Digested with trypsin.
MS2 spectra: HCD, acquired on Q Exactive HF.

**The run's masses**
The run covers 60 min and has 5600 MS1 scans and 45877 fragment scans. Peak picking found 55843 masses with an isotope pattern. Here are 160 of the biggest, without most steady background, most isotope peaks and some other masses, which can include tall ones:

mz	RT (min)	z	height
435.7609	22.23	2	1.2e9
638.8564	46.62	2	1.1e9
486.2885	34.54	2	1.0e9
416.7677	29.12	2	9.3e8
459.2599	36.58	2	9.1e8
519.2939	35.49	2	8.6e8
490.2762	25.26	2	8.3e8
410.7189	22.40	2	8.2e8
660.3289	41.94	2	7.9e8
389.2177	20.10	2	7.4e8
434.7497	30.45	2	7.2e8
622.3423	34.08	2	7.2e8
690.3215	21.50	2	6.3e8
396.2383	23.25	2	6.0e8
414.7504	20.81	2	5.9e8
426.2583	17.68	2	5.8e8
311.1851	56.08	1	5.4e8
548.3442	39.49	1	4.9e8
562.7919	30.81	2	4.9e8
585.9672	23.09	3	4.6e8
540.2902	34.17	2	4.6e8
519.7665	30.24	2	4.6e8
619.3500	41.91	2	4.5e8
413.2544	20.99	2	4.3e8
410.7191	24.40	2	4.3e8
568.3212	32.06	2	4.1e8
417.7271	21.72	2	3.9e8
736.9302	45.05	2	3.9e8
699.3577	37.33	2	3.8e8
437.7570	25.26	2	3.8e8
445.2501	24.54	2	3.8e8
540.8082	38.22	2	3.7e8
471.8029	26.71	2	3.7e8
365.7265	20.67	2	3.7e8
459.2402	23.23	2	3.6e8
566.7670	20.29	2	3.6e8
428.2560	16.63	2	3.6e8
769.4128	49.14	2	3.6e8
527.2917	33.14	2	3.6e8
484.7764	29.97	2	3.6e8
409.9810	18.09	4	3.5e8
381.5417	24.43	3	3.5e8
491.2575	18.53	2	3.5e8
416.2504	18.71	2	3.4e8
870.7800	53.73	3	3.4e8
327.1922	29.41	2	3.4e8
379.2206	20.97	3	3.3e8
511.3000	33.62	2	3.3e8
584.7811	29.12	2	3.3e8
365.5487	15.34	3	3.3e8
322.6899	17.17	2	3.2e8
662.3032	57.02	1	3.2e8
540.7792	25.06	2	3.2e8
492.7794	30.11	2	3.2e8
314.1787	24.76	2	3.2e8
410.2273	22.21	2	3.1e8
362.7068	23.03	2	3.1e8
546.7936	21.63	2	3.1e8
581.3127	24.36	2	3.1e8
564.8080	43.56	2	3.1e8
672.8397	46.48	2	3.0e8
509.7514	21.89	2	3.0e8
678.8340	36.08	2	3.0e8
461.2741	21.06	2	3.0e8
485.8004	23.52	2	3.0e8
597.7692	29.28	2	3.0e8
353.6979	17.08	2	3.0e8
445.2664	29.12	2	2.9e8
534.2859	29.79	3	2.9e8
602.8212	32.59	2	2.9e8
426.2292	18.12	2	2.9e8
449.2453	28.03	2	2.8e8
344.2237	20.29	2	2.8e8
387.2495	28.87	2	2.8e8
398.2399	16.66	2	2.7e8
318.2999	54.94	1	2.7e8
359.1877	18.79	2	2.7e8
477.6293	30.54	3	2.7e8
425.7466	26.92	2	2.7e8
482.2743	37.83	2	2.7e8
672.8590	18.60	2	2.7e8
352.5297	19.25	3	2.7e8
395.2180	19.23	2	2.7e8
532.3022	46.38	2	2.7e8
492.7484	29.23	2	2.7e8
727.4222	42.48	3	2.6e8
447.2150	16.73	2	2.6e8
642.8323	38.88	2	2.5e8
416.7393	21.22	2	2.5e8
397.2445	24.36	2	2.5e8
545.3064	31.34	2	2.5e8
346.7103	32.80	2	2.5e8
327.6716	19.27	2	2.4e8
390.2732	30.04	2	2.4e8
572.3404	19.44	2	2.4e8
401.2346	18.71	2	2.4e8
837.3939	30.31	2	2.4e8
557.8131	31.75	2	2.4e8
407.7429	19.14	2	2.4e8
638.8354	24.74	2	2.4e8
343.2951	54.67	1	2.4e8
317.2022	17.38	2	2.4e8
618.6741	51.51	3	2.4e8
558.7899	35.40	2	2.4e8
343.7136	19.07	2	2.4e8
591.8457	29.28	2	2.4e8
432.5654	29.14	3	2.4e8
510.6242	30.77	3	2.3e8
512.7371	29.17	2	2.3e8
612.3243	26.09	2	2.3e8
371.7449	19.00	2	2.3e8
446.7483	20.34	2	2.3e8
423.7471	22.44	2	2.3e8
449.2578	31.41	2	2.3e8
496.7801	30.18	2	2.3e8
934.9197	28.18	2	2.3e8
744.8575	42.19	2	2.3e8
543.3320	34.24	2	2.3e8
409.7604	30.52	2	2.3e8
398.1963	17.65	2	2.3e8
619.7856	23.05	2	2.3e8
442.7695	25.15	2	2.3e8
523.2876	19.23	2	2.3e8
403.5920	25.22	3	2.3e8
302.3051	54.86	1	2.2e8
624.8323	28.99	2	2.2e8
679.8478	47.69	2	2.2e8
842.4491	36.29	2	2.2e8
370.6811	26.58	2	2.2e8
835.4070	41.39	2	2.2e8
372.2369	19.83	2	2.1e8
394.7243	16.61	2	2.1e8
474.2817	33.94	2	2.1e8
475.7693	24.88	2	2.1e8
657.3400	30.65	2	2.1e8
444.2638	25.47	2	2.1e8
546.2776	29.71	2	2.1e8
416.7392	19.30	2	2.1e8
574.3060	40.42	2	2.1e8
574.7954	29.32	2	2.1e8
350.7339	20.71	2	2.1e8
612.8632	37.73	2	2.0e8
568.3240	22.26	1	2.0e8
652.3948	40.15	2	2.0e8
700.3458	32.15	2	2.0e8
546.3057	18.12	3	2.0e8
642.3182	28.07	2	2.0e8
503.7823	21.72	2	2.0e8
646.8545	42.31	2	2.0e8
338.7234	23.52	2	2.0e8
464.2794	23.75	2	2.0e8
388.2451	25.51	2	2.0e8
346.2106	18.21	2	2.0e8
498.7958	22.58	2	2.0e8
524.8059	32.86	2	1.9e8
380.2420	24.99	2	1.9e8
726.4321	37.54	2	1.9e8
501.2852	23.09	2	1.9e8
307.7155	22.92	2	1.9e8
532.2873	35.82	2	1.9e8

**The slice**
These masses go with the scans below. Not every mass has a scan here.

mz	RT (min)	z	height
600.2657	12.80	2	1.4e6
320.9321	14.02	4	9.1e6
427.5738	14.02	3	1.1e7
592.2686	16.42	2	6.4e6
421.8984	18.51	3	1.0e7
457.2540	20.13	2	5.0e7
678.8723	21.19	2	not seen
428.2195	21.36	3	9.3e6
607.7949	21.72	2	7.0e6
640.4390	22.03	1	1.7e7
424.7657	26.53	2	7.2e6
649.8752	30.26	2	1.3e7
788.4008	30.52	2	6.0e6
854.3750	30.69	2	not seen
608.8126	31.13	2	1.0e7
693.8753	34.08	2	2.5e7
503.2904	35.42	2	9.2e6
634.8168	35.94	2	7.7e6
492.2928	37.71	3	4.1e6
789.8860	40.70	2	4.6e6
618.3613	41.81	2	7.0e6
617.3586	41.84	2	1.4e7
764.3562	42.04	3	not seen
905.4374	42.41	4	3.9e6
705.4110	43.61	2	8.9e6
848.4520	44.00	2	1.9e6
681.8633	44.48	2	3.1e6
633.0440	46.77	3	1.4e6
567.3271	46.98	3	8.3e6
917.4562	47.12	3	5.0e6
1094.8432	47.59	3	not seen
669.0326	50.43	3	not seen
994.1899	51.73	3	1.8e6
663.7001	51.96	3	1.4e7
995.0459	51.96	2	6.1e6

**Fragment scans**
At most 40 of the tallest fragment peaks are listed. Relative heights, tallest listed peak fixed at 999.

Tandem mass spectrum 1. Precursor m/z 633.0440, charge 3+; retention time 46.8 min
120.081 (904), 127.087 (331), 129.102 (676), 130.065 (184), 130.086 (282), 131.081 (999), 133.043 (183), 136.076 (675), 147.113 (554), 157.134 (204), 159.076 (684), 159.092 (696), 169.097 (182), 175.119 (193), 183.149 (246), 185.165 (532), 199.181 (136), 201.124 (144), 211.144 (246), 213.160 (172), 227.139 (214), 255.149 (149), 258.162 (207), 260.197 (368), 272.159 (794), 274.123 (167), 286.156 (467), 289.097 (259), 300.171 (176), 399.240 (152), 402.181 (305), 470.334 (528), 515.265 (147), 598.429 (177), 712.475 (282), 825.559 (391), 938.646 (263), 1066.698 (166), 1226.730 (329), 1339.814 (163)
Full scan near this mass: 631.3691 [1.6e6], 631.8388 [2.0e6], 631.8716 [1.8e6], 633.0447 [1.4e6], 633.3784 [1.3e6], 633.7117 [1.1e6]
Peaks accounted for:
- y1, 147.11
- y2, 260.20
- y4, 470.33
- y5, 598.43
- y6, 712.48
- y7, 825.56
- y8, 938.65
- y9, 1066.70
- y10, 1226.73
- y11, 1339.81
- b2, 159.08
- b3, 272.16
- y1-18, 129.10
- y1-17, 130.09
- a2, 131.08
- int PI-28, 183.15
- int IV-28, 185.17
- int PI, 211.14
- int IV, 213.16
- int VW-28, 258.16
- int LC(cam), 274.12
- int VW, 286.16
- int C(cam)Q, 289.10
- int WL, 300.17
- int IVW, 399.24
- int LC(cam)Q, 402.18
- int LC(cam)QL, 515.27
- C(cam) immonium, 133.04
- W immonium, 159.09
Proposed sequence: SAIVWLC(cam)QLLNKPILK selected as M+1
Est. probability: 0.99
Could also be: none

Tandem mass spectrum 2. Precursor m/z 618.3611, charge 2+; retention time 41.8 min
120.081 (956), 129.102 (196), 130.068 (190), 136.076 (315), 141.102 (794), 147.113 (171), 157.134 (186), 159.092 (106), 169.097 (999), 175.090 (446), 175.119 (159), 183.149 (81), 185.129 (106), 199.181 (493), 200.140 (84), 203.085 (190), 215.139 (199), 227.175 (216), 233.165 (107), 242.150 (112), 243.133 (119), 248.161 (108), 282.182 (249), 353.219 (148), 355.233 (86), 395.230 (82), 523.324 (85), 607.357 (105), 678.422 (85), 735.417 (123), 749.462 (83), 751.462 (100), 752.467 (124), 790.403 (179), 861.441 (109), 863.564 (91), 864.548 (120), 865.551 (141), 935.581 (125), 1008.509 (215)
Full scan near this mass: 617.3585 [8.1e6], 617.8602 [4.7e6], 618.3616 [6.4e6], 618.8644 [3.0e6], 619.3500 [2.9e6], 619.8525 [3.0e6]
Peaks accounted for:
- y1, 147.11
- y2, 248.16
- y3, 395.23
- y6, 678.42
- y7, 749.46
- b2, 203.09
- y1-18, 129.10
- a2, 175.09
- int AVA, 242.15
- int PAL, 282.18
- int APAL, 353.22
- int ALAV, 355.23
- int PALAVA, 523.32
- F immonium, 120.08
Proposed sequence: MAPALAVALFTK selected as M+3
Est. probability: 0.90
Could also be: none

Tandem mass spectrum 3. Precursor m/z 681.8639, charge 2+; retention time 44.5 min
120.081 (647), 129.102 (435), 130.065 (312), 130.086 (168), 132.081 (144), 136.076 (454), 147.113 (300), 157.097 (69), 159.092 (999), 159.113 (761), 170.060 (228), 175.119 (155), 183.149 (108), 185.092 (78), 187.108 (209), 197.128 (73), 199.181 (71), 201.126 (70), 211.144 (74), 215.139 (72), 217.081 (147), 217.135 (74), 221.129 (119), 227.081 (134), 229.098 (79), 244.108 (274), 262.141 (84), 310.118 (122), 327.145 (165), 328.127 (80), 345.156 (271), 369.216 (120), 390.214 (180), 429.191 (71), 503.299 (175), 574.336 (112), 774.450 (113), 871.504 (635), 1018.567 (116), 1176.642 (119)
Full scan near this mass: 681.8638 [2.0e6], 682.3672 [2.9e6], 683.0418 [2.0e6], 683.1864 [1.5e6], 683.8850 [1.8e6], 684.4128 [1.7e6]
Peaks accounted for:
- y1, 147.11
- y3, 390.21
- y4, 503.30
- y5, 574.34
- y7, 774.45
- y8, 871.50
- y9, 1018.57
- y11, 1176.64
- b2, 244.11
- b3, 345.16
- y1-18, 129.10
- y1-17, 130.09
- b3-18, 327.15
- int PS-28, 157.10
- int PS, 185.09
- int PSLA, 369.22
- F immonium, 120.08
- W immonium, 159.09
Proposed sequence: WGTFPSLALGWK
Est. probability: 0.99
Could also be: none

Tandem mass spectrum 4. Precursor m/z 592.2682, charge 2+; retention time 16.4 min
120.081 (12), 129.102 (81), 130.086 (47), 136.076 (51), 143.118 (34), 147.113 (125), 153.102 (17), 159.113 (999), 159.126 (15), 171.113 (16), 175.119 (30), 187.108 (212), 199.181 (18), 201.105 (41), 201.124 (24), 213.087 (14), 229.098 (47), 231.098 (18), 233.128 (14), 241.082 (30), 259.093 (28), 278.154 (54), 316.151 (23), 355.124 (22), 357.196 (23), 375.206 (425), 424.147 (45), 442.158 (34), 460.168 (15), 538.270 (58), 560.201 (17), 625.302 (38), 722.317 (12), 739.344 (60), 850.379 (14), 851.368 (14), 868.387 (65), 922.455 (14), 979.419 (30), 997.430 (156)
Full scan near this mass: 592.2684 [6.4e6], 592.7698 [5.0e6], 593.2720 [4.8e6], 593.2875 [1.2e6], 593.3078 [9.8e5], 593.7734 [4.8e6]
Peaks accounted for:
- y1, 147.11
- y2, 278.15
- y3, 375.21
- y4, 538.27
- y5, 625.30
- y6, 739.34
- y7, 868.39
- y8, 997.43
- b2, 187.11
- b3, 316.15
- y1-18, 129.10
- y1-17, 130.09
- y3-18, 357.20
- y6-17, 722.32
- y7-18, 850.38
- y7-17, 851.37
- y8-18, 979.42
- a2, 159.11
- int EE-28, 231.10
- int EE-18, 241.08
- int EE, 259.09
- int EENS, 460.17
- Y immonium, 136.08
Proposed sequence: SVEENSYPMK
Est. probability: 0.99
Could also be: none

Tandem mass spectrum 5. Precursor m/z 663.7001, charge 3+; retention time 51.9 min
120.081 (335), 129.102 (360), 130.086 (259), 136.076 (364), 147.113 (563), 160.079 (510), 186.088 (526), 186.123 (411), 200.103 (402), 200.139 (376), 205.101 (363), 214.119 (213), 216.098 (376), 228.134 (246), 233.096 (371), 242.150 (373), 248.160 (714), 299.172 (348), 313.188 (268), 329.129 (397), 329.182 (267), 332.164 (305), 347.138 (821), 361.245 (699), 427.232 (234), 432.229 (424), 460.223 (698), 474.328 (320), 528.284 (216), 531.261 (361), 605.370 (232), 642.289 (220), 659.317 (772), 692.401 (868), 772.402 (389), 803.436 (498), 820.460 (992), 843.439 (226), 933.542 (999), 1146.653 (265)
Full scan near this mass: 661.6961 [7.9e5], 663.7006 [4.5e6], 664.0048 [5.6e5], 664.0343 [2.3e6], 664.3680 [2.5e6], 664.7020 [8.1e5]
Peaks accounted for:
- y1, 147.11
- y2, 248.16
- y3, 361.25
- y4, 474.33
- y5, 605.37
- y6, 692.40
- y7, 820.46
- y8, 933.54
- y10, 1146.65
- b2, 233.10
- b3, 347.14
- b4, 460.22
- b5, 531.26
- b6, 659.32
- b7, 772.40
- b8, 843.44
- y1-18, 129.10
- y1-17, 130.09
- y7-17, 803.44
- b3-18, 329.13
- b6-17, 642.29
- a2, 205.10
- a4, 432.23
- int AN, 186.09
- int NV-28, 186.12
- int AQ, 200.10
- int NI-28, 200.14
- int NV, 214.12
- int TN, 216.10
- int NI, 228.13
- int QI, 242.15
- int NIA, 299.17
- int IAQ, 313.19
- int TNI, 329.18
- int SMI, 332.16
- int NIAQ, 427.23
Proposed sequence: MTNIAQIANVLQSMILTK
Est. probability: 0.99
Could also be: none

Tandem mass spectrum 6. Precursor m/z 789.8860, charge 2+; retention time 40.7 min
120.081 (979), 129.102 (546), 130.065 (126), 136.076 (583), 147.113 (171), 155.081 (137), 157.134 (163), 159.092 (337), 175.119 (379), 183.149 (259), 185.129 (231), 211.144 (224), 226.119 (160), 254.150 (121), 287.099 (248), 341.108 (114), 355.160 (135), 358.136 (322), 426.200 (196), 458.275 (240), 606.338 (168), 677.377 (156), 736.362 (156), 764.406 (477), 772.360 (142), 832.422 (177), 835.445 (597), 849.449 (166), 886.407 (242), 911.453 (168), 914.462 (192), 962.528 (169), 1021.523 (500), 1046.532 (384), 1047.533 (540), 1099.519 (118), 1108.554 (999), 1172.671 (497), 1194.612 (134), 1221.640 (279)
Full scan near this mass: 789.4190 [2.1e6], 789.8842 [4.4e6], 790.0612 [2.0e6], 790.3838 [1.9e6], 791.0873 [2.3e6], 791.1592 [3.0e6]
Peaks accounted for:
- y1, 175.12
- y6, 606.34
- y7, 677.38
- y8, 764.41
- y9, 835.45
- y10, 1021.52
- y11, 1108.55
- y12, 1221.64
- b3, 287.10
- b4, 358.14
- b4-17, 341.11
- int AL-28, 157.13
- int AL, 185.13
- F immonium, 120.08
- W immonium, 159.09
Proposed sequence: N(deam)GNALSWASAGGLGFR
Est. probability: 0.80
Could also be: NGN(deam)ALSWASAGGLGFR (confidence 0.15)
Localization is not certain.

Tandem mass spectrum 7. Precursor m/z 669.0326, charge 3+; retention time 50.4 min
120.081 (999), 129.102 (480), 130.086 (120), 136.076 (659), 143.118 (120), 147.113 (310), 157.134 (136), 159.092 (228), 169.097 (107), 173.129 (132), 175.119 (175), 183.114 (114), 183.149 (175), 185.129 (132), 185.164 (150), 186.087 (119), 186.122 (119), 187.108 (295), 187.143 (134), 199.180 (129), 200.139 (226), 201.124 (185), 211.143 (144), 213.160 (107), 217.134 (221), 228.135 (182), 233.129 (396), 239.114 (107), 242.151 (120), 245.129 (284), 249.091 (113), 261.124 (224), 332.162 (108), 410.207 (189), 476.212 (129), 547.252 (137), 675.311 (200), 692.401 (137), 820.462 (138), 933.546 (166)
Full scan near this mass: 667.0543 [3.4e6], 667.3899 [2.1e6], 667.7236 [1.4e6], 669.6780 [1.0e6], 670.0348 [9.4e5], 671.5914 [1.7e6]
Compared with scan 5, the neutral mass is about 16.00 Da heavier. Shared peaks include that scan's y1, y6, y7 and y8. Moved by the same mass: scan 5's b2 to 249.09, b4 to 476.21, b5 to 547.25, b6 to 675.31.
Peaks accounted for:
- y1, 147.11
- y6, 692.40
- y7, 820.46
- y8, 933.55
- b2, 249.09
- b4, 476.21
- b5, 547.25
- b6, 675.31
- y1-18, 129.10
- y1-17, 130.09
Proposed sequence: M(ox)TNIAQIANVLQSMILTK
Est. probability: 0.90
Could also be: none

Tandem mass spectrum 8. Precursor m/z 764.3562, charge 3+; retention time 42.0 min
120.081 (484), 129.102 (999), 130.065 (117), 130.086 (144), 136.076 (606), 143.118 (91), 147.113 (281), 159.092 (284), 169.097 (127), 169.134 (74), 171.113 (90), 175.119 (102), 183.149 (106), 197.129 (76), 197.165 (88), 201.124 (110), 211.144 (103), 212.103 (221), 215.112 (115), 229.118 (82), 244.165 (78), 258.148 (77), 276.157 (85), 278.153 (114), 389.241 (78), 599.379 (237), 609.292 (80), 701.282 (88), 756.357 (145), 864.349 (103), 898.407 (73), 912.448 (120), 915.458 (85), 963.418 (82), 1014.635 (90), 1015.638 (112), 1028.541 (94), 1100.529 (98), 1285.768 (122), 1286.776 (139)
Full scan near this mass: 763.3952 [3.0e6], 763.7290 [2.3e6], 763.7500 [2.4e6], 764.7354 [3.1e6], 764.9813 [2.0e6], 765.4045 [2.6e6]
Peaks accounted for:
- y1, 147.11
- y2, 276.16
- y5, 609.29
- y6, 756.36
- y8, 912.45
- y10, 1100.53
- b7, 701.28
- b8, 864.35
- b9, 963.42
- y1-18, 129.10
- y1-17, 130.09
- y2-18, 258.15
- int VE-28, 201.12
- int VE, 229.12
- F immonium, 120.08
- Y immonium, 136.08
- W immonium, 159.09
Proposed sequence: WADAGAEYVVESTGVFTTMEK
Est. probability: 0.90
Could also be: none

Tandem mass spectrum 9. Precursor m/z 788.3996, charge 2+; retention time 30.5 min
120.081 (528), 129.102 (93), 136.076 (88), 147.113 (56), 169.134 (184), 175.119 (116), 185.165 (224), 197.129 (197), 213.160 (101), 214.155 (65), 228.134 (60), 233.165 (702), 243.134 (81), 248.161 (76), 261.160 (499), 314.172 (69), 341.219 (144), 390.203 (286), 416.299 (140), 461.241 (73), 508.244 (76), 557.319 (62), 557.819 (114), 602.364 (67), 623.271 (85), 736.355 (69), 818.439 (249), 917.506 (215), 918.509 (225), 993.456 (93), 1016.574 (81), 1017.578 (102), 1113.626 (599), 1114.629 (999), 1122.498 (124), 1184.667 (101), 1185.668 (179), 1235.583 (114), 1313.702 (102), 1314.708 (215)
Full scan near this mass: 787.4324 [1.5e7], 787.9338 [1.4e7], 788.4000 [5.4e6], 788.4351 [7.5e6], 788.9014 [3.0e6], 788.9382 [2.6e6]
Peaks accounted for:
- y1, 147.11
- y2, 248.16
- y4, 508.24
- y5, 623.27
- y6, 736.36
- y8, 993.46
- y9, 1122.50
- y10, 1235.58
- b2, 213.16
- b3, 341.22
- y1-18, 129.10
- a2, 185.17
Proposed sequence: IVQLEEQLDMETK
Est. probability: 0.99
Could also be: none
Probable second peptide in the scan: FLEAPVVSEADKLR/2 at m/z 787.43, with y1 175.12, b2 261.16, b3 390.20, y3 416.30, b4 461.24, y5 602.36, y7 818.44, y8 917.51, y9 1016.57, y10 1113.63, y11 1184.67, y12 1313.70

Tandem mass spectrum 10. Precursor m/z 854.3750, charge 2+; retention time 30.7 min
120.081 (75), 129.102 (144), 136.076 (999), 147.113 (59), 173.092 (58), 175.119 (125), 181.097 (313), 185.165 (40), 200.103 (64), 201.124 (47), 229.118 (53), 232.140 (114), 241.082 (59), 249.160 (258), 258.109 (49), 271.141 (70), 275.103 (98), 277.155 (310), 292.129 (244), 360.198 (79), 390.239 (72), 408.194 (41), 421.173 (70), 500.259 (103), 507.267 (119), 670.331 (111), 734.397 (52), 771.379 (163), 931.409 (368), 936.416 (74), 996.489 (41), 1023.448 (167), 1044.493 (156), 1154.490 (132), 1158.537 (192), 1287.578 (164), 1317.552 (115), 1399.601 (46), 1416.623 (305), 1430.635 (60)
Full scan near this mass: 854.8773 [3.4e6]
Peaks accounted for:
- y1, 175.12
- y2, 232.14
- y3, 360.20
- y4, 507.27
- y5, 670.33
- y6, 771.38
- y7, 931.41
- y8, 1044.49
- y9, 1158.54
- y10, 1287.58
- y11, 1416.62
- b2, 292.13
- b3, 421.17
- y11-17, 1399.60
- b2-17, 275.10
- int QE, 258.11
- F immonium, 120.08
- Y immonium, 136.08
Proposed sequence: YQEENLC(cam)TYFQGR
Est. probability: 0.99
Could also be: none

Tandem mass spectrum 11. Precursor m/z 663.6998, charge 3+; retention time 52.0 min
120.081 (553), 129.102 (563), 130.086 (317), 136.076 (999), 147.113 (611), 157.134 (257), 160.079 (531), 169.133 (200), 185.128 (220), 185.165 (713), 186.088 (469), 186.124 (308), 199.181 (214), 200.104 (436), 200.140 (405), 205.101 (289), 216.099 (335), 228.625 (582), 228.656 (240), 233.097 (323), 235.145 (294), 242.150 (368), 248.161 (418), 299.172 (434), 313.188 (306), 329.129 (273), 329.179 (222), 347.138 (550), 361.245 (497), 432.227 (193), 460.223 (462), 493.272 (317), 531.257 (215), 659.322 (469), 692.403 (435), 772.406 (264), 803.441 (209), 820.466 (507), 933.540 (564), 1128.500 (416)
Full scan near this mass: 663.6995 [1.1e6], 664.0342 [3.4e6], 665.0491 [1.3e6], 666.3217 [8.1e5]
Same precursor as scan 5 and at about the same time. Shared peaks include that scan's b6, b7, y1, y2, y3, y6, y7 and y8.
Peaks accounted for:
- y1, 147.11
- y2, 248.16
- y3, 361.25
- y6, 692.40
- y7, 820.47
- y8, 933.54
- b2, 233.10
- b3, 347.14
- b4, 460.22
- b5, 531.26
- b6, 659.32
- b7, 772.41
- y1-18, 129.10
- y1-17, 130.09
- y7-17, 803.44
- b3-18, 329.13
- a2, 205.10
- a4, 432.23
- int IA-28, 157.13
- int IA, 185.13
- int AN, 186.09
- int AQ, 200.10
- int TN, 216.10
- int QI, 242.15
- int NIA, 299.17
- int IAQ, 313.19
Proposed sequence: MTNIAQIANVLQSMILTK
Est. probability: 0.99
Could also be: none

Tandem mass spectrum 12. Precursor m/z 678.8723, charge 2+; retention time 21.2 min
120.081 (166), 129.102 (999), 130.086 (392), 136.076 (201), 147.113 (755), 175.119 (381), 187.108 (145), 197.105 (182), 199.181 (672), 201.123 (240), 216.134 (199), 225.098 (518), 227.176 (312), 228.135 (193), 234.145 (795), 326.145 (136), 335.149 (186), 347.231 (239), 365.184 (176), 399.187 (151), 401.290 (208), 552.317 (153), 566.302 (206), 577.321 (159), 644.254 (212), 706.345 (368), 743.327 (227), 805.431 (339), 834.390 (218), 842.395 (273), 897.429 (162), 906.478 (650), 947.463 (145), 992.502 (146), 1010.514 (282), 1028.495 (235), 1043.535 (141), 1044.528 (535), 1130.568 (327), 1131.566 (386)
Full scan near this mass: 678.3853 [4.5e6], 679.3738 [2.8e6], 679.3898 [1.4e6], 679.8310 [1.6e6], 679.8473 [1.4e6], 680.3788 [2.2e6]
Peaks accounted for:
- y1, 147.11
- y2, 234.15
- y3, 347.23
- y5, 577.32
- y7, 805.43
- y8, 906.48
- y9, 1043.54
- y10, 1130.57
- b2, 227.18
- b5, 552.32
- b9, 1010.51
- y1-18, 129.10
- y1-17, 130.09
- y2-18, 216.13
- b9-18, 992.50
- a2, 199.18
- int SH-28, 197.11
- int LS, 201.12
- int SH, 225.10
- int SHT, 326.15
- y10 M+1, 1131.57
Proposed sequence: LLSHTVETELSK
Est. probability: 0.99
Could also be: none

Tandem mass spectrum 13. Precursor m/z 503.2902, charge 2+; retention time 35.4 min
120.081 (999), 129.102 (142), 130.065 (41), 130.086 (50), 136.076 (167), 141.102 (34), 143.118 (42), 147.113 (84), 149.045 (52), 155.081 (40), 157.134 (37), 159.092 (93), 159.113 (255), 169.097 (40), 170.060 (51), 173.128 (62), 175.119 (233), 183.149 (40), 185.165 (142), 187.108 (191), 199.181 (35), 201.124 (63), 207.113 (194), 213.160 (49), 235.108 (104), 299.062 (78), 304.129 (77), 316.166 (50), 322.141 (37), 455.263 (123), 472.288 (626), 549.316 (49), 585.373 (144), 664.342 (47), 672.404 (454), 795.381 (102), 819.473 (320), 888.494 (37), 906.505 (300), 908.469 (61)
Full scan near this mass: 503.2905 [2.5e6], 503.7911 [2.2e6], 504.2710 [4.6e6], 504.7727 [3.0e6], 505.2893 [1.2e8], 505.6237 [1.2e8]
Peaks accounted for:
- y1, 175.12
- y4, 472.29
- y5, 585.37
- y6, 672.40
- y7, 819.47
- y8, 906.51
- b2, 187.11
- y4-17, 455.26
- y8-18, 888.49
- b2-18, 169.10
- b3-18, 316.17
- a2, 159.11
- int SL-28, 173.13
- int SL, 201.12
- int SF-28, 207.11
- int SF, 235.11
- int SFS-18, 304.13
- int SFS, 322.14
- F immonium, 120.08
Proposed sequence: VSFSLPSLR
Est. probability: 0.99
Could also be: none

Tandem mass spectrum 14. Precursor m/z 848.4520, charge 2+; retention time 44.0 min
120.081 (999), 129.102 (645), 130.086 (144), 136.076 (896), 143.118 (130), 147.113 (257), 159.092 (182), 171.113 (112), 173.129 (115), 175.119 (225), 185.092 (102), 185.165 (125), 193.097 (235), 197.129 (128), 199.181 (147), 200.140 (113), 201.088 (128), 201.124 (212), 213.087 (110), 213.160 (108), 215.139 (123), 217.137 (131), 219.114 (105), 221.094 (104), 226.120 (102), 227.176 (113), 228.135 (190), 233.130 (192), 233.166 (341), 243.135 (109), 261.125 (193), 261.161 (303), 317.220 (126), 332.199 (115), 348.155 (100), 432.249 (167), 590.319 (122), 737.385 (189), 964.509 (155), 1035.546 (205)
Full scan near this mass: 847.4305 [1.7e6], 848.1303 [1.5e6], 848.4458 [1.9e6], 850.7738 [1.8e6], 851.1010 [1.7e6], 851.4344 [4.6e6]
Peaks accounted for:
- y1, 147.11
- y3, 317.22
- y4, 432.25
- y6, 590.32
- y7, 737.39
- y9, 964.51
- y10, 1035.55
- b2, 261.16
- b3, 332.20
- y1-18, 129.10
- y1-17, 130.09
- a2, 233.17
- int FAE, 348.16
- F immonium, 120.08
Proposed sequence: LFAEISANIFSAN(deam)GIK
Est. probability: 0.99
Could also be: none

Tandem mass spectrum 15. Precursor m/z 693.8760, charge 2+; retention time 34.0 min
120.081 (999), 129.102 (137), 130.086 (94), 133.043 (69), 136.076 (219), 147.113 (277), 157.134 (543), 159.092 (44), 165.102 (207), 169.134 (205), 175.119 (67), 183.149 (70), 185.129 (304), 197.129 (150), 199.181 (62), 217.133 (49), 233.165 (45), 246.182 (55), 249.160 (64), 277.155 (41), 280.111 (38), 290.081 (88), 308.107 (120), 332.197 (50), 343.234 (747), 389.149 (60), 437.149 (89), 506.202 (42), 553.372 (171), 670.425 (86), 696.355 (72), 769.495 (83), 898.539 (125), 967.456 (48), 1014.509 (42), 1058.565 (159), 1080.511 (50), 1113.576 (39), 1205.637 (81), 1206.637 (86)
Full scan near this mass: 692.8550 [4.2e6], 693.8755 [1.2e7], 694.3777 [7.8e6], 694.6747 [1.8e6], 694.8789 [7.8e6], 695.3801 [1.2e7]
Peaks accounted for:
- y1, 147.11
- y2, 246.18
- y3, 343.23
- y5, 553.37
- b2, 185.13
- b3, 332.20
- y1-18, 129.10
- y1-17, 130.09
- a2, 157.13
- int PV-28, 169.13
- int PV, 197.13
- int FC(cam)-28, 280.11
- int C(cam)E, 290.08
- int FC(cam), 308.11
- int C(cam)EV, 389.15
- int FC(cam)E, 437.15
- F immonium, 120.08
- C(cam) immonium, 133.04
Proposed sequence: ALFC(cam)EVNPIPVK
Est. probability: 0.99
Could also be: none

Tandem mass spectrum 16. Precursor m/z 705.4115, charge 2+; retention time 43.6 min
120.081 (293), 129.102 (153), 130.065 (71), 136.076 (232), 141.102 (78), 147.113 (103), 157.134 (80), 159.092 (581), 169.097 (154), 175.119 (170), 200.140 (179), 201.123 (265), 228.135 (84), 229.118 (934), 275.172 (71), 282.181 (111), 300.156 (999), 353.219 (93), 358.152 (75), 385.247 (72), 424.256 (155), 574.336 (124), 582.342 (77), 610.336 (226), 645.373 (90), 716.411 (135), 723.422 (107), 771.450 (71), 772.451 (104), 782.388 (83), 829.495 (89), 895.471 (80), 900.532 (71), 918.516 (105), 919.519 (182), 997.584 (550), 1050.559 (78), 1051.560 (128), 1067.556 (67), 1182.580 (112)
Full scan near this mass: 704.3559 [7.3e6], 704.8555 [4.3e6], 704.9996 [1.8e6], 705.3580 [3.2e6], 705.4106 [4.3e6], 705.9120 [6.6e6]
Peaks accounted for:
- y1, 147.11
- y2, 275.17
- y4, 574.34
- y5, 645.37
- y6, 716.41
- y7, 829.50
- y8, 900.53
- y9, 997.58
- b2, 229.12
- b3, 300.16
- y1-18, 129.10
- a2, 201.12
- int PA-28, 141.10
- int PA, 169.10
- int ALP, 282.18
- int ALPA, 353.22
- int PAIAA, 424.26
- int PAIAAW, 610.34
- W immonium, 159.09
Proposed sequence: VEALPAIAAWIQK
Est. probability: 0.99
Could also be: none

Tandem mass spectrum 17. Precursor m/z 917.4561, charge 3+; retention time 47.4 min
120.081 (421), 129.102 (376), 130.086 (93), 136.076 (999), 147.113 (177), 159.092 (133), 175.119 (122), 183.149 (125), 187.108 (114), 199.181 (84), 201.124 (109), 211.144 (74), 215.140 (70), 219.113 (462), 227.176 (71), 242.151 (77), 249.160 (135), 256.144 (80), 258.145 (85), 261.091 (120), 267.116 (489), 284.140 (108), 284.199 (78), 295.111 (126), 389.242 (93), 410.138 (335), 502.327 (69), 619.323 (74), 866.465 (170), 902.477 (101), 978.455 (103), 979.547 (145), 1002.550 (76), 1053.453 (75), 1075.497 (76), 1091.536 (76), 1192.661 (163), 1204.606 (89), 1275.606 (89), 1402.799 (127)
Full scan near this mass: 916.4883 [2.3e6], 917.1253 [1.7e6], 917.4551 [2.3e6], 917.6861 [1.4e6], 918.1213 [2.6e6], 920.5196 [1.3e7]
Peaks accounted for:
- y1, 147.11
- y3, 389.24
- y4, 502.33
- y7, 866.47
- y8, 979.55
- y11, 1192.66
- y13, 1402.80
- b2, 295.11
- b3, 410.14
- y1-18, 129.10
- y1-17, 130.09
- y2-18, 258.15
- a2, 267.12
- int PL-28, 183.15
- int LL-28, 199.18
- int IS, 201.12
- int PL, 211.14
- int LL, 227.18
- F immonium, 120.08
- Y immonium, 136.08
Proposed sequence: YMDVEFDFKGDPLGGVISNYLLEK selected as M+1
Est. probability: 0.90
Could also be: none

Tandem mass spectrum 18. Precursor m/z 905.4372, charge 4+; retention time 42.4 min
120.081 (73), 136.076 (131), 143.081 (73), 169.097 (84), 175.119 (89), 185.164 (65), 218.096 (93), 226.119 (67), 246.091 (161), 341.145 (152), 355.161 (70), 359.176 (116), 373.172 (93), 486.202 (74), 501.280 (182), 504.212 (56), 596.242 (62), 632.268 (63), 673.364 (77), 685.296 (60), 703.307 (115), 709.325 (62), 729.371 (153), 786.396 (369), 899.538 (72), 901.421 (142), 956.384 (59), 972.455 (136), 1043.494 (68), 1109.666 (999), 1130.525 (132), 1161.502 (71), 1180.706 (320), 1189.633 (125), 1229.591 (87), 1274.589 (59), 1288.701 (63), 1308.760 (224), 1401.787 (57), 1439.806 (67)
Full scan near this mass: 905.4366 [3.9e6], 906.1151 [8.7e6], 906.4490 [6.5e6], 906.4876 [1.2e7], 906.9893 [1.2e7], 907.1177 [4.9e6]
Peaks accounted for:
- y1, 175.12
- y10, 1189.63
- y11, 1288.70
- y12, 1401.79
- b5, 596.24
- b6, 709.33
- b8, 956.38
- F immonium, 120.08
- Y immonium, 136.08
Proposed sequence: NHNTELC(cam)SPQDPAYFGADSILVSSSIHYLNIR
Est. probability: 0.60
Could also be: none

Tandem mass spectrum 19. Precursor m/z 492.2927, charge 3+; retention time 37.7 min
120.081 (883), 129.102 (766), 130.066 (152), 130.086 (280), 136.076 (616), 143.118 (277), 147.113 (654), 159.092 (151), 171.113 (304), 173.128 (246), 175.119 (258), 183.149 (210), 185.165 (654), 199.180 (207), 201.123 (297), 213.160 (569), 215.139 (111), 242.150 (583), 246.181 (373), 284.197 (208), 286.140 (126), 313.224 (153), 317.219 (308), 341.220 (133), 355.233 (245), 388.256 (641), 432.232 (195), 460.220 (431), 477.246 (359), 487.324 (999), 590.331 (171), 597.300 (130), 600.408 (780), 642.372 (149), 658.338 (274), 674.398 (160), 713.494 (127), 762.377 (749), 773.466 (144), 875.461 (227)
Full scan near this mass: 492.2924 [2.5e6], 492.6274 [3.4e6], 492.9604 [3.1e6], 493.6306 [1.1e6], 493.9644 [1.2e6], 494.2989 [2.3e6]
Peaks accounted for:
- y1, 147.11
- y2, 246.18
- y3, 317.22
- y4, 388.26
- y5, 487.32
- y6, 600.41
- y7, 713.49
- b4, 477.25
- b5, 590.33
- b7, 762.38
- b8, 875.46
- y1-18, 129.10
- y1-17, 130.09
- b4-17, 460.22
- int IG-28, 143.12
- int IG, 171.11
- int IV-28, 185.17
- int IV, 213.16
- int VAA, 242.15
- int IVA, 284.20
- int IGD, 286.14
- int VAAV, 341.22
- int IVAA, 355.23
- Y immonium, 136.08
Proposed sequence: KYANIGDIIVAAVK
Est. probability: 0.99
Could also be: none

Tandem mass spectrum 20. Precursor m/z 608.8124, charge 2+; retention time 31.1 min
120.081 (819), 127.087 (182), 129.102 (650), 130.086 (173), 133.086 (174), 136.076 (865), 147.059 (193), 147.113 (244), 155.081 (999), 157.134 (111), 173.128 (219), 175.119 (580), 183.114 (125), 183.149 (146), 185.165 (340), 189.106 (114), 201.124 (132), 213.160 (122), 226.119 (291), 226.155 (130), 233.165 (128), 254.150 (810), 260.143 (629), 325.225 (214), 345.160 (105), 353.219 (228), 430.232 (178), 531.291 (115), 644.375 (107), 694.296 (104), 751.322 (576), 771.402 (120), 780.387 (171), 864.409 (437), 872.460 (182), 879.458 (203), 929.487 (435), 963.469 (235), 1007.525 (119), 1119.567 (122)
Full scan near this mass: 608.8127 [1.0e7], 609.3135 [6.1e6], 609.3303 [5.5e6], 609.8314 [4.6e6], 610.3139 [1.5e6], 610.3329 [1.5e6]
Peaks accounted for:
- y1, 175.12
- y6, 694.30
- y7, 751.32
- y8, 864.41
- y9, 963.47
- y11, 1119.57
- b2, 155.08
- b3, 254.15
- b4, 353.22
- a2, 127.09
- a3, 226.16
- a4, 325.23
Proposed sequence: PGVVLGAMEMGR
Est. probability: 0.99
Could also be: none

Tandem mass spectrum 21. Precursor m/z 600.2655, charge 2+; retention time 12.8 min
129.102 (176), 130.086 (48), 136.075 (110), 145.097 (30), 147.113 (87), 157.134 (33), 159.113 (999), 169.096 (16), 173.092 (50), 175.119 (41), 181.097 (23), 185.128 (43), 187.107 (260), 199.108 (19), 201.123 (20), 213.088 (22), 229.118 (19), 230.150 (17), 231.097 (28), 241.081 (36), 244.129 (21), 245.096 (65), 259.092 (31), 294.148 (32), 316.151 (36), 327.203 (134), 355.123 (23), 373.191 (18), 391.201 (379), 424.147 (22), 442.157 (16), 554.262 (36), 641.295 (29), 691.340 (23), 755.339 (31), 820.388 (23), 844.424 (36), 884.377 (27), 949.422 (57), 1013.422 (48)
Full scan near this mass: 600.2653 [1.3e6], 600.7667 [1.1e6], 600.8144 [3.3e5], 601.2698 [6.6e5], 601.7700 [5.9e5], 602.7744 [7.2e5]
Against scan 4, the neutral mass is about 15.99 Da heavier. The peaks in common include that scan's b2, b3 and y1. Moved by the same mass: that scan's y2 to 294.15, y3 to 391.20, y4 to 554.26, y5 to 641.30, y6 to 755.34.
Peaks accounted for:
- y1, 147.11
- y2, 294.15
- y3, 391.20
- y4, 554.26
- y5, 641.30
- y6, 755.34
- y7, 884.38
- y8, 1013.42
- b2, 187.11
- b3, 316.15
- y1-18, 129.10
- y1-17, 130.09
- y2-64, 230.15
- y3-64, 327.20
- y3-18, 373.19
- y6-64, 691.34
- y7-64, 820.39
- y8-64, 949.42
- b2-18, 169.10
- a2, 159.11
- int VE-28, 201.12
- int VE, 229.12
- int EE-28, 231.10
- int EE-18, 241.08
- int PM(ox), 245.10
- int EE, 259.09
- Y immonium, 136.08
Proposed sequence: SVEENSYPM(ox)K
Est. probability: 0.99
Could also be: none

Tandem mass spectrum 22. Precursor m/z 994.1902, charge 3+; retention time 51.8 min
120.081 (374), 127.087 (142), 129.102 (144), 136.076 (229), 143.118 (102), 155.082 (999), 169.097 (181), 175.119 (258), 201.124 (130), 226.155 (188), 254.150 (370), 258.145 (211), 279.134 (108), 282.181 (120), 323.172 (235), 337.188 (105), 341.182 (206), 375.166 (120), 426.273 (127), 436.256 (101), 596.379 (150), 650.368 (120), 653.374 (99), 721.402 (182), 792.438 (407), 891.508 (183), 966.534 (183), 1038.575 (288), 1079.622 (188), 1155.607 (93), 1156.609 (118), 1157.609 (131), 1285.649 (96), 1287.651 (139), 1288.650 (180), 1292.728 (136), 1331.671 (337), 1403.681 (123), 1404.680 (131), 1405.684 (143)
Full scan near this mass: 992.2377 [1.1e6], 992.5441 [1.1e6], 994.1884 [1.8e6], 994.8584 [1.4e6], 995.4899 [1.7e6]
Peaks accounted for: no assignments
Proposed sequence: no peptide assigned

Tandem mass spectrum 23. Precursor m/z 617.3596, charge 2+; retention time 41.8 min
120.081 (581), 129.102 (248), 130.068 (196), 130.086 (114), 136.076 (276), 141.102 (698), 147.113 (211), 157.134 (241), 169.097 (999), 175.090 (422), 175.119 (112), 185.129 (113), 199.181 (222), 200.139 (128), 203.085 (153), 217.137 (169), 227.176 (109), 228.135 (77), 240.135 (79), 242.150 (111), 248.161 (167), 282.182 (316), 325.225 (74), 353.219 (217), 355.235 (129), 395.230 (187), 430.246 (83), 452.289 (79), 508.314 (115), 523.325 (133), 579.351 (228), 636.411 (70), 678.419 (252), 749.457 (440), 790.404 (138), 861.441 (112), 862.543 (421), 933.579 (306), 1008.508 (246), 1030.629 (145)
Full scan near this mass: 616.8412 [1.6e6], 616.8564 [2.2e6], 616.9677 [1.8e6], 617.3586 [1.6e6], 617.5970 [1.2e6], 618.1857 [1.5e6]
Peaks accounted for:
- y1, 147.11
- y2, 248.16
- y3, 395.23
- y4, 508.31
- y5, 579.35
- y6, 678.42
- y7, 749.46
- y8, 862.54
- y9, 933.58
- y10, 1030.63
- b2, 203.09
- y1-18, 129.10
- y1-17, 130.09
- a2, 175.09
- int AP-28, 141.10
- int AL-28, 157.13
- int AP, 169.10
- int AL, 185.13
- int APA, 240.14
- int AVA, 242.15
- int PAL, 282.18
- int APAL, 353.22
- int ALAV, 355.24
- int PALAV, 452.29
- int PALAVA, 523.33
- F immonium, 120.08
Proposed sequence: MAPALAVALFTK selected as M+1
Est. probability: 0.99
Could also be: none

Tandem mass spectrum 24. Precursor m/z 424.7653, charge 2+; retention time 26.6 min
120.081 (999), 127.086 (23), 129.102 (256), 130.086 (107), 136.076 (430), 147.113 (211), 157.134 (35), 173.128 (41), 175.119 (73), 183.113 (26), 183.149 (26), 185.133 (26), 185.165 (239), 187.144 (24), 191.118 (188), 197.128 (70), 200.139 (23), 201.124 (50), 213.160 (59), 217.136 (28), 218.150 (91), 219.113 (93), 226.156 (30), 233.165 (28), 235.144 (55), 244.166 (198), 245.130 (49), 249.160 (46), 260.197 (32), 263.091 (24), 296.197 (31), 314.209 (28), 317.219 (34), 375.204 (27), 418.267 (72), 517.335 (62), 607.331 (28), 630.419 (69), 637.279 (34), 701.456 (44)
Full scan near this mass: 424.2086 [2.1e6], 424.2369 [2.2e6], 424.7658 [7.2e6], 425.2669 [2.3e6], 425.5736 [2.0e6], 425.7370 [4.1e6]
Peaks accounted for:
- y1, 147.11
- y2, 218.15
- y3, 317.22
- y4, 418.27
- y5, 517.34
- y6, 630.42
- y7, 701.46
- b2, 219.11
- y1-18, 129.10
- y1-17, 130.09
- y2-18, 200.14
- y2-17, 201.12
- a2, 191.12
- int IV-28, 185.17
- int IV, 213.16
- int IVT-18, 296.20
- int IVT, 314.21
- F immonium, 120.08
Proposed sequence: FAIVTVAK
Est. probability: 0.99
Could also be: none

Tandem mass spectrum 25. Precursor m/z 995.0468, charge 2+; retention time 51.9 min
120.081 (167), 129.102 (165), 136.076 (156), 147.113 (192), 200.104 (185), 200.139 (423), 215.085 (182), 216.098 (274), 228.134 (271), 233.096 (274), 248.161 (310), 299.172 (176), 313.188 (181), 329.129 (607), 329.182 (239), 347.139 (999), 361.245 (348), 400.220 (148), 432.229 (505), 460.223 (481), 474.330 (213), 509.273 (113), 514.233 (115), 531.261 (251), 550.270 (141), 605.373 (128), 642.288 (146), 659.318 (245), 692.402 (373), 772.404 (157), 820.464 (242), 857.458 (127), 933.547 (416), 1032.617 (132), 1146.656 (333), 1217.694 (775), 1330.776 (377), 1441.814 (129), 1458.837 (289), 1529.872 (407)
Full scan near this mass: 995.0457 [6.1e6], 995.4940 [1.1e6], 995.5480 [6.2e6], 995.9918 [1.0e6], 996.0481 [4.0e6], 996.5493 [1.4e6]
Same neutral mass as scan 5, at another charge and at about the same time. The peaks in common include scan 5's y2, y3, y4, y5, y6, y7, y8 and y10.
Peaks accounted for:
- y1, 147.11
- y2, 248.16
- y3, 361.25
- y4, 474.33
- y5, 605.37
- y6, 692.40
- y7, 820.46
- y8, 933.55
- y9, 1032.62
- y10, 1146.66
- y11, 1217.69
- y12, 1330.78
- y13, 1458.84
- y14, 1529.87
- b2, 233.10
- b3, 347.14
- b4, 460.22
- b5, 531.26
- b6, 659.32
- b7, 772.40
- y1-18, 129.10
- y13-17, 1441.81
- b2-18, 215.09
- b3-18, 329.13
- b5-17, 514.23
- b6-17, 642.29
- a4, 432.23
- int AQ, 200.10
- int NI-28, 200.14
- int TN, 216.10
- int NI, 228.13
- int NIA, 299.17
- int IAQ, 313.19
- int TNI, 329.18
- int TNIA, 400.22
Proposed sequence: MTNIAQIANVLQSMILTK
Est. probability: 0.99
Could also be: none

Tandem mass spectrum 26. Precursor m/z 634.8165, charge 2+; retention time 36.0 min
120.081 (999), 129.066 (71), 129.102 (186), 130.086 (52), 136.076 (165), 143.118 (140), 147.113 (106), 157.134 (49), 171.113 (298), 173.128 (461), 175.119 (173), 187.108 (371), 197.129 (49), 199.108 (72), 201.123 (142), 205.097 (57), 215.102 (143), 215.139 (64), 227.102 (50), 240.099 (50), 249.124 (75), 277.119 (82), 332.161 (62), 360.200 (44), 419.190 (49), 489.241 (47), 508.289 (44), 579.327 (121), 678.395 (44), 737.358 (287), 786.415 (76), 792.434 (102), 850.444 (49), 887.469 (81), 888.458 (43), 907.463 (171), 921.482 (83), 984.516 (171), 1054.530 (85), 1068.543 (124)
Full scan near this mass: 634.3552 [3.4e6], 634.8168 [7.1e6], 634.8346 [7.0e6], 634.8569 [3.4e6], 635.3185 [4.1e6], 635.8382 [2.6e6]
Peaks accounted for:
- y1, 175.12
- y3, 360.20
- y4, 489.24
- y6, 737.36
- y7, 850.44
- y8, 907.46
- y9, 1054.53
- b2, 215.10
- b4, 419.19
- a2, 187.11
- int GI-28, 143.12
- int GI, 171.11
- int IT-18, 197.13
- int FG, 205.10
- int IT, 215.14
- int TF, 249.12
- int FE, 277.12
- F immonium, 120.08
Proposed sequence: DVFGITFEQGR
Est. probability: 0.99
Could also be: none
Probable second peptide in the scan: SIFENVAYGLR/2 at m/z 634.83, with b2 201.12, y4 508.29, y5 579.33, y6 678.40, y7 792.43, y8 921.48, y9 1068.54

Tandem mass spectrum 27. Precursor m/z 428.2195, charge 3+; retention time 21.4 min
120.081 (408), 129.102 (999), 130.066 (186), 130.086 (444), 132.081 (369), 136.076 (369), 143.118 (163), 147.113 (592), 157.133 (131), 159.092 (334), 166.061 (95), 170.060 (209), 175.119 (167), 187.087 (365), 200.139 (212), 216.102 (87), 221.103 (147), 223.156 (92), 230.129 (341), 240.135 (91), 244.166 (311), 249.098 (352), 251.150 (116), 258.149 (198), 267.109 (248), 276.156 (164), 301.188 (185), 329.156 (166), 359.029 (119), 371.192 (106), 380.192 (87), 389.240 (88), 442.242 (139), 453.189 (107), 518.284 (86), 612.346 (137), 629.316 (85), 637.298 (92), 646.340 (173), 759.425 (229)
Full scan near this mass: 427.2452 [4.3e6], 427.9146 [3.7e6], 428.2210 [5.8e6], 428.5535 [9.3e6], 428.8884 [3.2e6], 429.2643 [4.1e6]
Peaks accounted for:
- y1, 147.11
- b2, 267.11
- b3, 380.19
- y1-18, 129.10
- y1-17, 130.09
- y2-18, 200.14
- b2-18, 249.10
- W immonium, 159.09
Proposed sequence: HELWQEELAK
Est. probability: 0.25
Could also be: KASM(ox)SKEDIEK selected as M+1 (confidence 0.05)
The evidence is split between these peptides.

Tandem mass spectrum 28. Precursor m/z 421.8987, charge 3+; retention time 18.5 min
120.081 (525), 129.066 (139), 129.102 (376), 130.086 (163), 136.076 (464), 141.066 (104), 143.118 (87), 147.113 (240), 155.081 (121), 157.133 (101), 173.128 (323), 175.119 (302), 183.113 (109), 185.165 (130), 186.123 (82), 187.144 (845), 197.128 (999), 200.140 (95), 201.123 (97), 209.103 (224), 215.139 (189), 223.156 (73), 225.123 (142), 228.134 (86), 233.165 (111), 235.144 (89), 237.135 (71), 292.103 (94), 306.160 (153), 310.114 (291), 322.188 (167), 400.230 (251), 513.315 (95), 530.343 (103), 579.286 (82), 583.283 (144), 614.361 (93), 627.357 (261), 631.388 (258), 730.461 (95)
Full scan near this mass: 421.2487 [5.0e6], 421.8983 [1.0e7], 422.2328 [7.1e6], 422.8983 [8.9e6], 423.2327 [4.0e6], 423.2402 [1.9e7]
Peaks accounted for:
- y1, 147.11
- y4, 530.34
- y5, 631.39
- y6, 730.46
- b2, 225.12
- y1-18, 129.10
- y1-17, 130.09
- y3-17(2+), 200.14
- y4-17, 513.32
- y5-17, 614.36
- a2, 197.13
- int GDH, 310.11
Proposed sequence: (pyro)-QLGDHVTNLRK
Est. probability: 0.99
Could also be: none

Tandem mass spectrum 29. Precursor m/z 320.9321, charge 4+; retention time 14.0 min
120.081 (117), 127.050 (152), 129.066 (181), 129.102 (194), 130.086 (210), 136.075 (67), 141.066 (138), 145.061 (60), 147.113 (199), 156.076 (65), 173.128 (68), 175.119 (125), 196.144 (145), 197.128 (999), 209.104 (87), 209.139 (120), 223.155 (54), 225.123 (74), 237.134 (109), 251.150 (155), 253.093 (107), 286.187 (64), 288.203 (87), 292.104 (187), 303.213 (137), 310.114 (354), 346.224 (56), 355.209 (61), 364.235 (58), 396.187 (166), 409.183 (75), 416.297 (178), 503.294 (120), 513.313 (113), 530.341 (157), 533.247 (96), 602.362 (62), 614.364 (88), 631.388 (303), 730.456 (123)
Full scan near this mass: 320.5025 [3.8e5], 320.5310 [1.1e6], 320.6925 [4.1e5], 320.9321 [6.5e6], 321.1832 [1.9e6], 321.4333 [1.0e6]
Compared with scan 28, the neutral mass is about 17.03 Da heavier. The peaks in common include scan 28's y1, y4, y5 and y6.
Peaks accounted for:
- y1, 147.11
- y2, 303.21
- y3, 416.30
- y4, 530.34
- y5, 631.39
- y6, 730.46
- y1-18, 129.10
- y1-17, 130.09
- y2-17, 286.19
- y4-17, 513.31
- y5-17, 614.36
- b2-17, 225.12
- b4-18, 396.19
- b5-18, 533.25
- int GDH, 310.11
- int GDHV, 409.18
Proposed sequence: QLGDHVTNLRK
Est. probability: 0.99
Could also be: none

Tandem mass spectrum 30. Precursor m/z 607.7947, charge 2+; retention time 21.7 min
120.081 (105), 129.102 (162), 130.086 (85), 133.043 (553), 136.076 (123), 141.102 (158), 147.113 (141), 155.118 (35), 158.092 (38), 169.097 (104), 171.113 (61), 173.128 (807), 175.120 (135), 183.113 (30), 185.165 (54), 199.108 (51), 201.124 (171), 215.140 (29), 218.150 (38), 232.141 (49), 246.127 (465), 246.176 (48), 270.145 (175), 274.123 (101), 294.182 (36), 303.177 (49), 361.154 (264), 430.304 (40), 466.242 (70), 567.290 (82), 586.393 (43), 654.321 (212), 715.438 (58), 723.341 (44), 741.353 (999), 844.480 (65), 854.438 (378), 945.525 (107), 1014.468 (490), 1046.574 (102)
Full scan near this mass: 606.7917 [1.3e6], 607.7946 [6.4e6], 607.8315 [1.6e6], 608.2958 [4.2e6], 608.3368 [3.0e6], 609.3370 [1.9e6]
Peaks accounted for:
- y1, 175.12
- y2, 232.14
- y3, 303.18
- y4, 466.24
- y5, 567.29
- y6, 654.32
- y7, 741.35
- y8, 854.44
- y9, 1014.47
- b2, 201.12
- b3, 361.15
- y1-17, 158.09
- y7-18, 723.34
- b2-18, 183.11
- a2, 173.13
- int IC(cam)-28, 246.13
- int IC(cam), 274.12
- C(cam) immonium, 133.04
- Y immonium, 136.08
Proposed sequence: SIC(cam)ISSTYAGR
Est. probability: 0.99
Could also be: none

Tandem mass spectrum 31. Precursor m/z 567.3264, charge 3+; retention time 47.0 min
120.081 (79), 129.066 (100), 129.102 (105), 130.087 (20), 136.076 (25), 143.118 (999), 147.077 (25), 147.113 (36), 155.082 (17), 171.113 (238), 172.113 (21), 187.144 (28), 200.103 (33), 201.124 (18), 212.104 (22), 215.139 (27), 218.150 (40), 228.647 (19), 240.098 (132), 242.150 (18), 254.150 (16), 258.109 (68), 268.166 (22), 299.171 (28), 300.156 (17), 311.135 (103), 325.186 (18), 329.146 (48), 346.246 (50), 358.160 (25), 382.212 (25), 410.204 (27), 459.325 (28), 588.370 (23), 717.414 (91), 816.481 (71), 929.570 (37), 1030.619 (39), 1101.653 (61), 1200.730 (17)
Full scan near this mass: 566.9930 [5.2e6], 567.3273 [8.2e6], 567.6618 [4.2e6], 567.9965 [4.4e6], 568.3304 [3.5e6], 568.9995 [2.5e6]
Peaks accounted for:
- y1, 147.11
- y2, 218.15
- y3, 346.25
- y4, 459.33
- y5, 588.37
- y6, 717.41
- y7, 816.48
- y8, 929.57
- y9, 1030.62
- y10, 1101.65
- y11, 1200.73
- b2, 171.11
- b3, 300.16
- y1-18, 129.10
- y1-17, 130.09
- y2-17, 201.12
- b4-18, 410.20
- a2, 143.12
- int TL-28, 187.14
- int QA, 200.10
- int TL, 215.14
- int EQ-18, 240.10
- int AVA, 242.15
- int EQ, 258.11
- int QAV, 299.17
- int EQA-18, 311.14
- int EQA, 329.15
- int VEE, 358.16
Proposed sequence: GIEQAVATLVEEIKAK selected as M+1
Est. probability: 0.99
Could also be: none

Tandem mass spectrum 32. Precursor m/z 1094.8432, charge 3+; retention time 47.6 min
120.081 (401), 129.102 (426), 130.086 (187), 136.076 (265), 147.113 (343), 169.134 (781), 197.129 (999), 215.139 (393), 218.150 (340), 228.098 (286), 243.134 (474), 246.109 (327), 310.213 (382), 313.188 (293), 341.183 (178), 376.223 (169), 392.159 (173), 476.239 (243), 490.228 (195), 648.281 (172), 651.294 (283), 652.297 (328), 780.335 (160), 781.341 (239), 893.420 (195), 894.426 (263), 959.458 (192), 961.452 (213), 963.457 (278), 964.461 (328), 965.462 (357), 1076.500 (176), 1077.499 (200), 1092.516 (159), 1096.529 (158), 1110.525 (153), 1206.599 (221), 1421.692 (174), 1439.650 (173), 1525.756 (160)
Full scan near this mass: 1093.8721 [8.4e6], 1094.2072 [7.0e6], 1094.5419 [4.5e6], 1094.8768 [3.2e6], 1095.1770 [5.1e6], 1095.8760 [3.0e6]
Peaks accounted for:
- y1, 147.11
- y4, 376.22
- y9, 963.46
- y10, 1110.53
- b3, 246.11
- y1-18, 129.10
- y1-17, 130.09
- y10-18, 1092.52
- b3-18, 228.10
- b4-18, 341.18
- int IFDN, 490.23
- F immonium, 120.08
- y9 M+1, 964.46
- y9 M+2, 965.46
Proposed sequence: SGTIFDNFLITDDEKFAEEFGNETWGATK
Est. probability: 0.60
Could also be: none

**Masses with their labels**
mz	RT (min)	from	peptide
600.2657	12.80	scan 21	SVEENSYPM(ox)K
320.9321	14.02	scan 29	QLGDHVTNLRK
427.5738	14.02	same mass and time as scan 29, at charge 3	QLGDHVTNLRK
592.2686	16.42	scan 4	SVEENSYPMK
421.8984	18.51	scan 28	(pyro)-QLGDHVTNLRK
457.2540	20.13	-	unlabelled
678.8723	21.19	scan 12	LLSHTVETELSK
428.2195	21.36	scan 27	HELWQEELAK (only a guess)
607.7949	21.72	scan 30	SIC(cam)ISSTYAGR
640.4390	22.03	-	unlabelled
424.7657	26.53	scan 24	FAIVTVAK
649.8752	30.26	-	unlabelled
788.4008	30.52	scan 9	IVQLEEQLDMETK
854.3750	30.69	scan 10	YQEENLC(cam)TYFQGR
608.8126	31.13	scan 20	PGVVLGAMEMGR
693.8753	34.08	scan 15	ALFC(cam)EVNPIPVK
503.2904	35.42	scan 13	VSFSLPSLR
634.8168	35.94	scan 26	DVFGITFEQGR
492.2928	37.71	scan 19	KYANIGDIIVAAVK
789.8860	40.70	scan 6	N(deam)GNALSWASAGGLGFR (site uncertain)
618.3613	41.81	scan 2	MAPALAVALFTK selected as M+3
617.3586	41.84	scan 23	MAPALAVALFTK selected as M+1
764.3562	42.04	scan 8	WADAGAEYVVESTGVFTTMEK
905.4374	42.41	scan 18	NHNTELC(cam)SPQDPAYFGADSILVSSSIHYLNIR (uncertain)
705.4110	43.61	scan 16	VEALPAIAAWIQK
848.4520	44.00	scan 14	LFAEISANIFSAN(deam)GIK
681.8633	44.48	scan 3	WGTFPSLALGWK
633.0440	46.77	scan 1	SAIVWLC(cam)QLLNKPILK selected as M+1
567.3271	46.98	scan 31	GIEQAVATLVEEIKAK selected as M+1
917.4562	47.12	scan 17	YMDVEFDFKGDPLGGVISNYLLEK selected as M+1
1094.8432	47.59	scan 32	SGTIFDNFLITDDEKFAEEFGNETWGATK (uncertain)
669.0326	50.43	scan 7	M(ox)TNIAQIANVLQSMILTK
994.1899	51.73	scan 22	unlabelled
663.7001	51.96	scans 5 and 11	MTNIAQIANVLQSMILTK
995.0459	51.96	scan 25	MTNIAQIANVLQSMILTK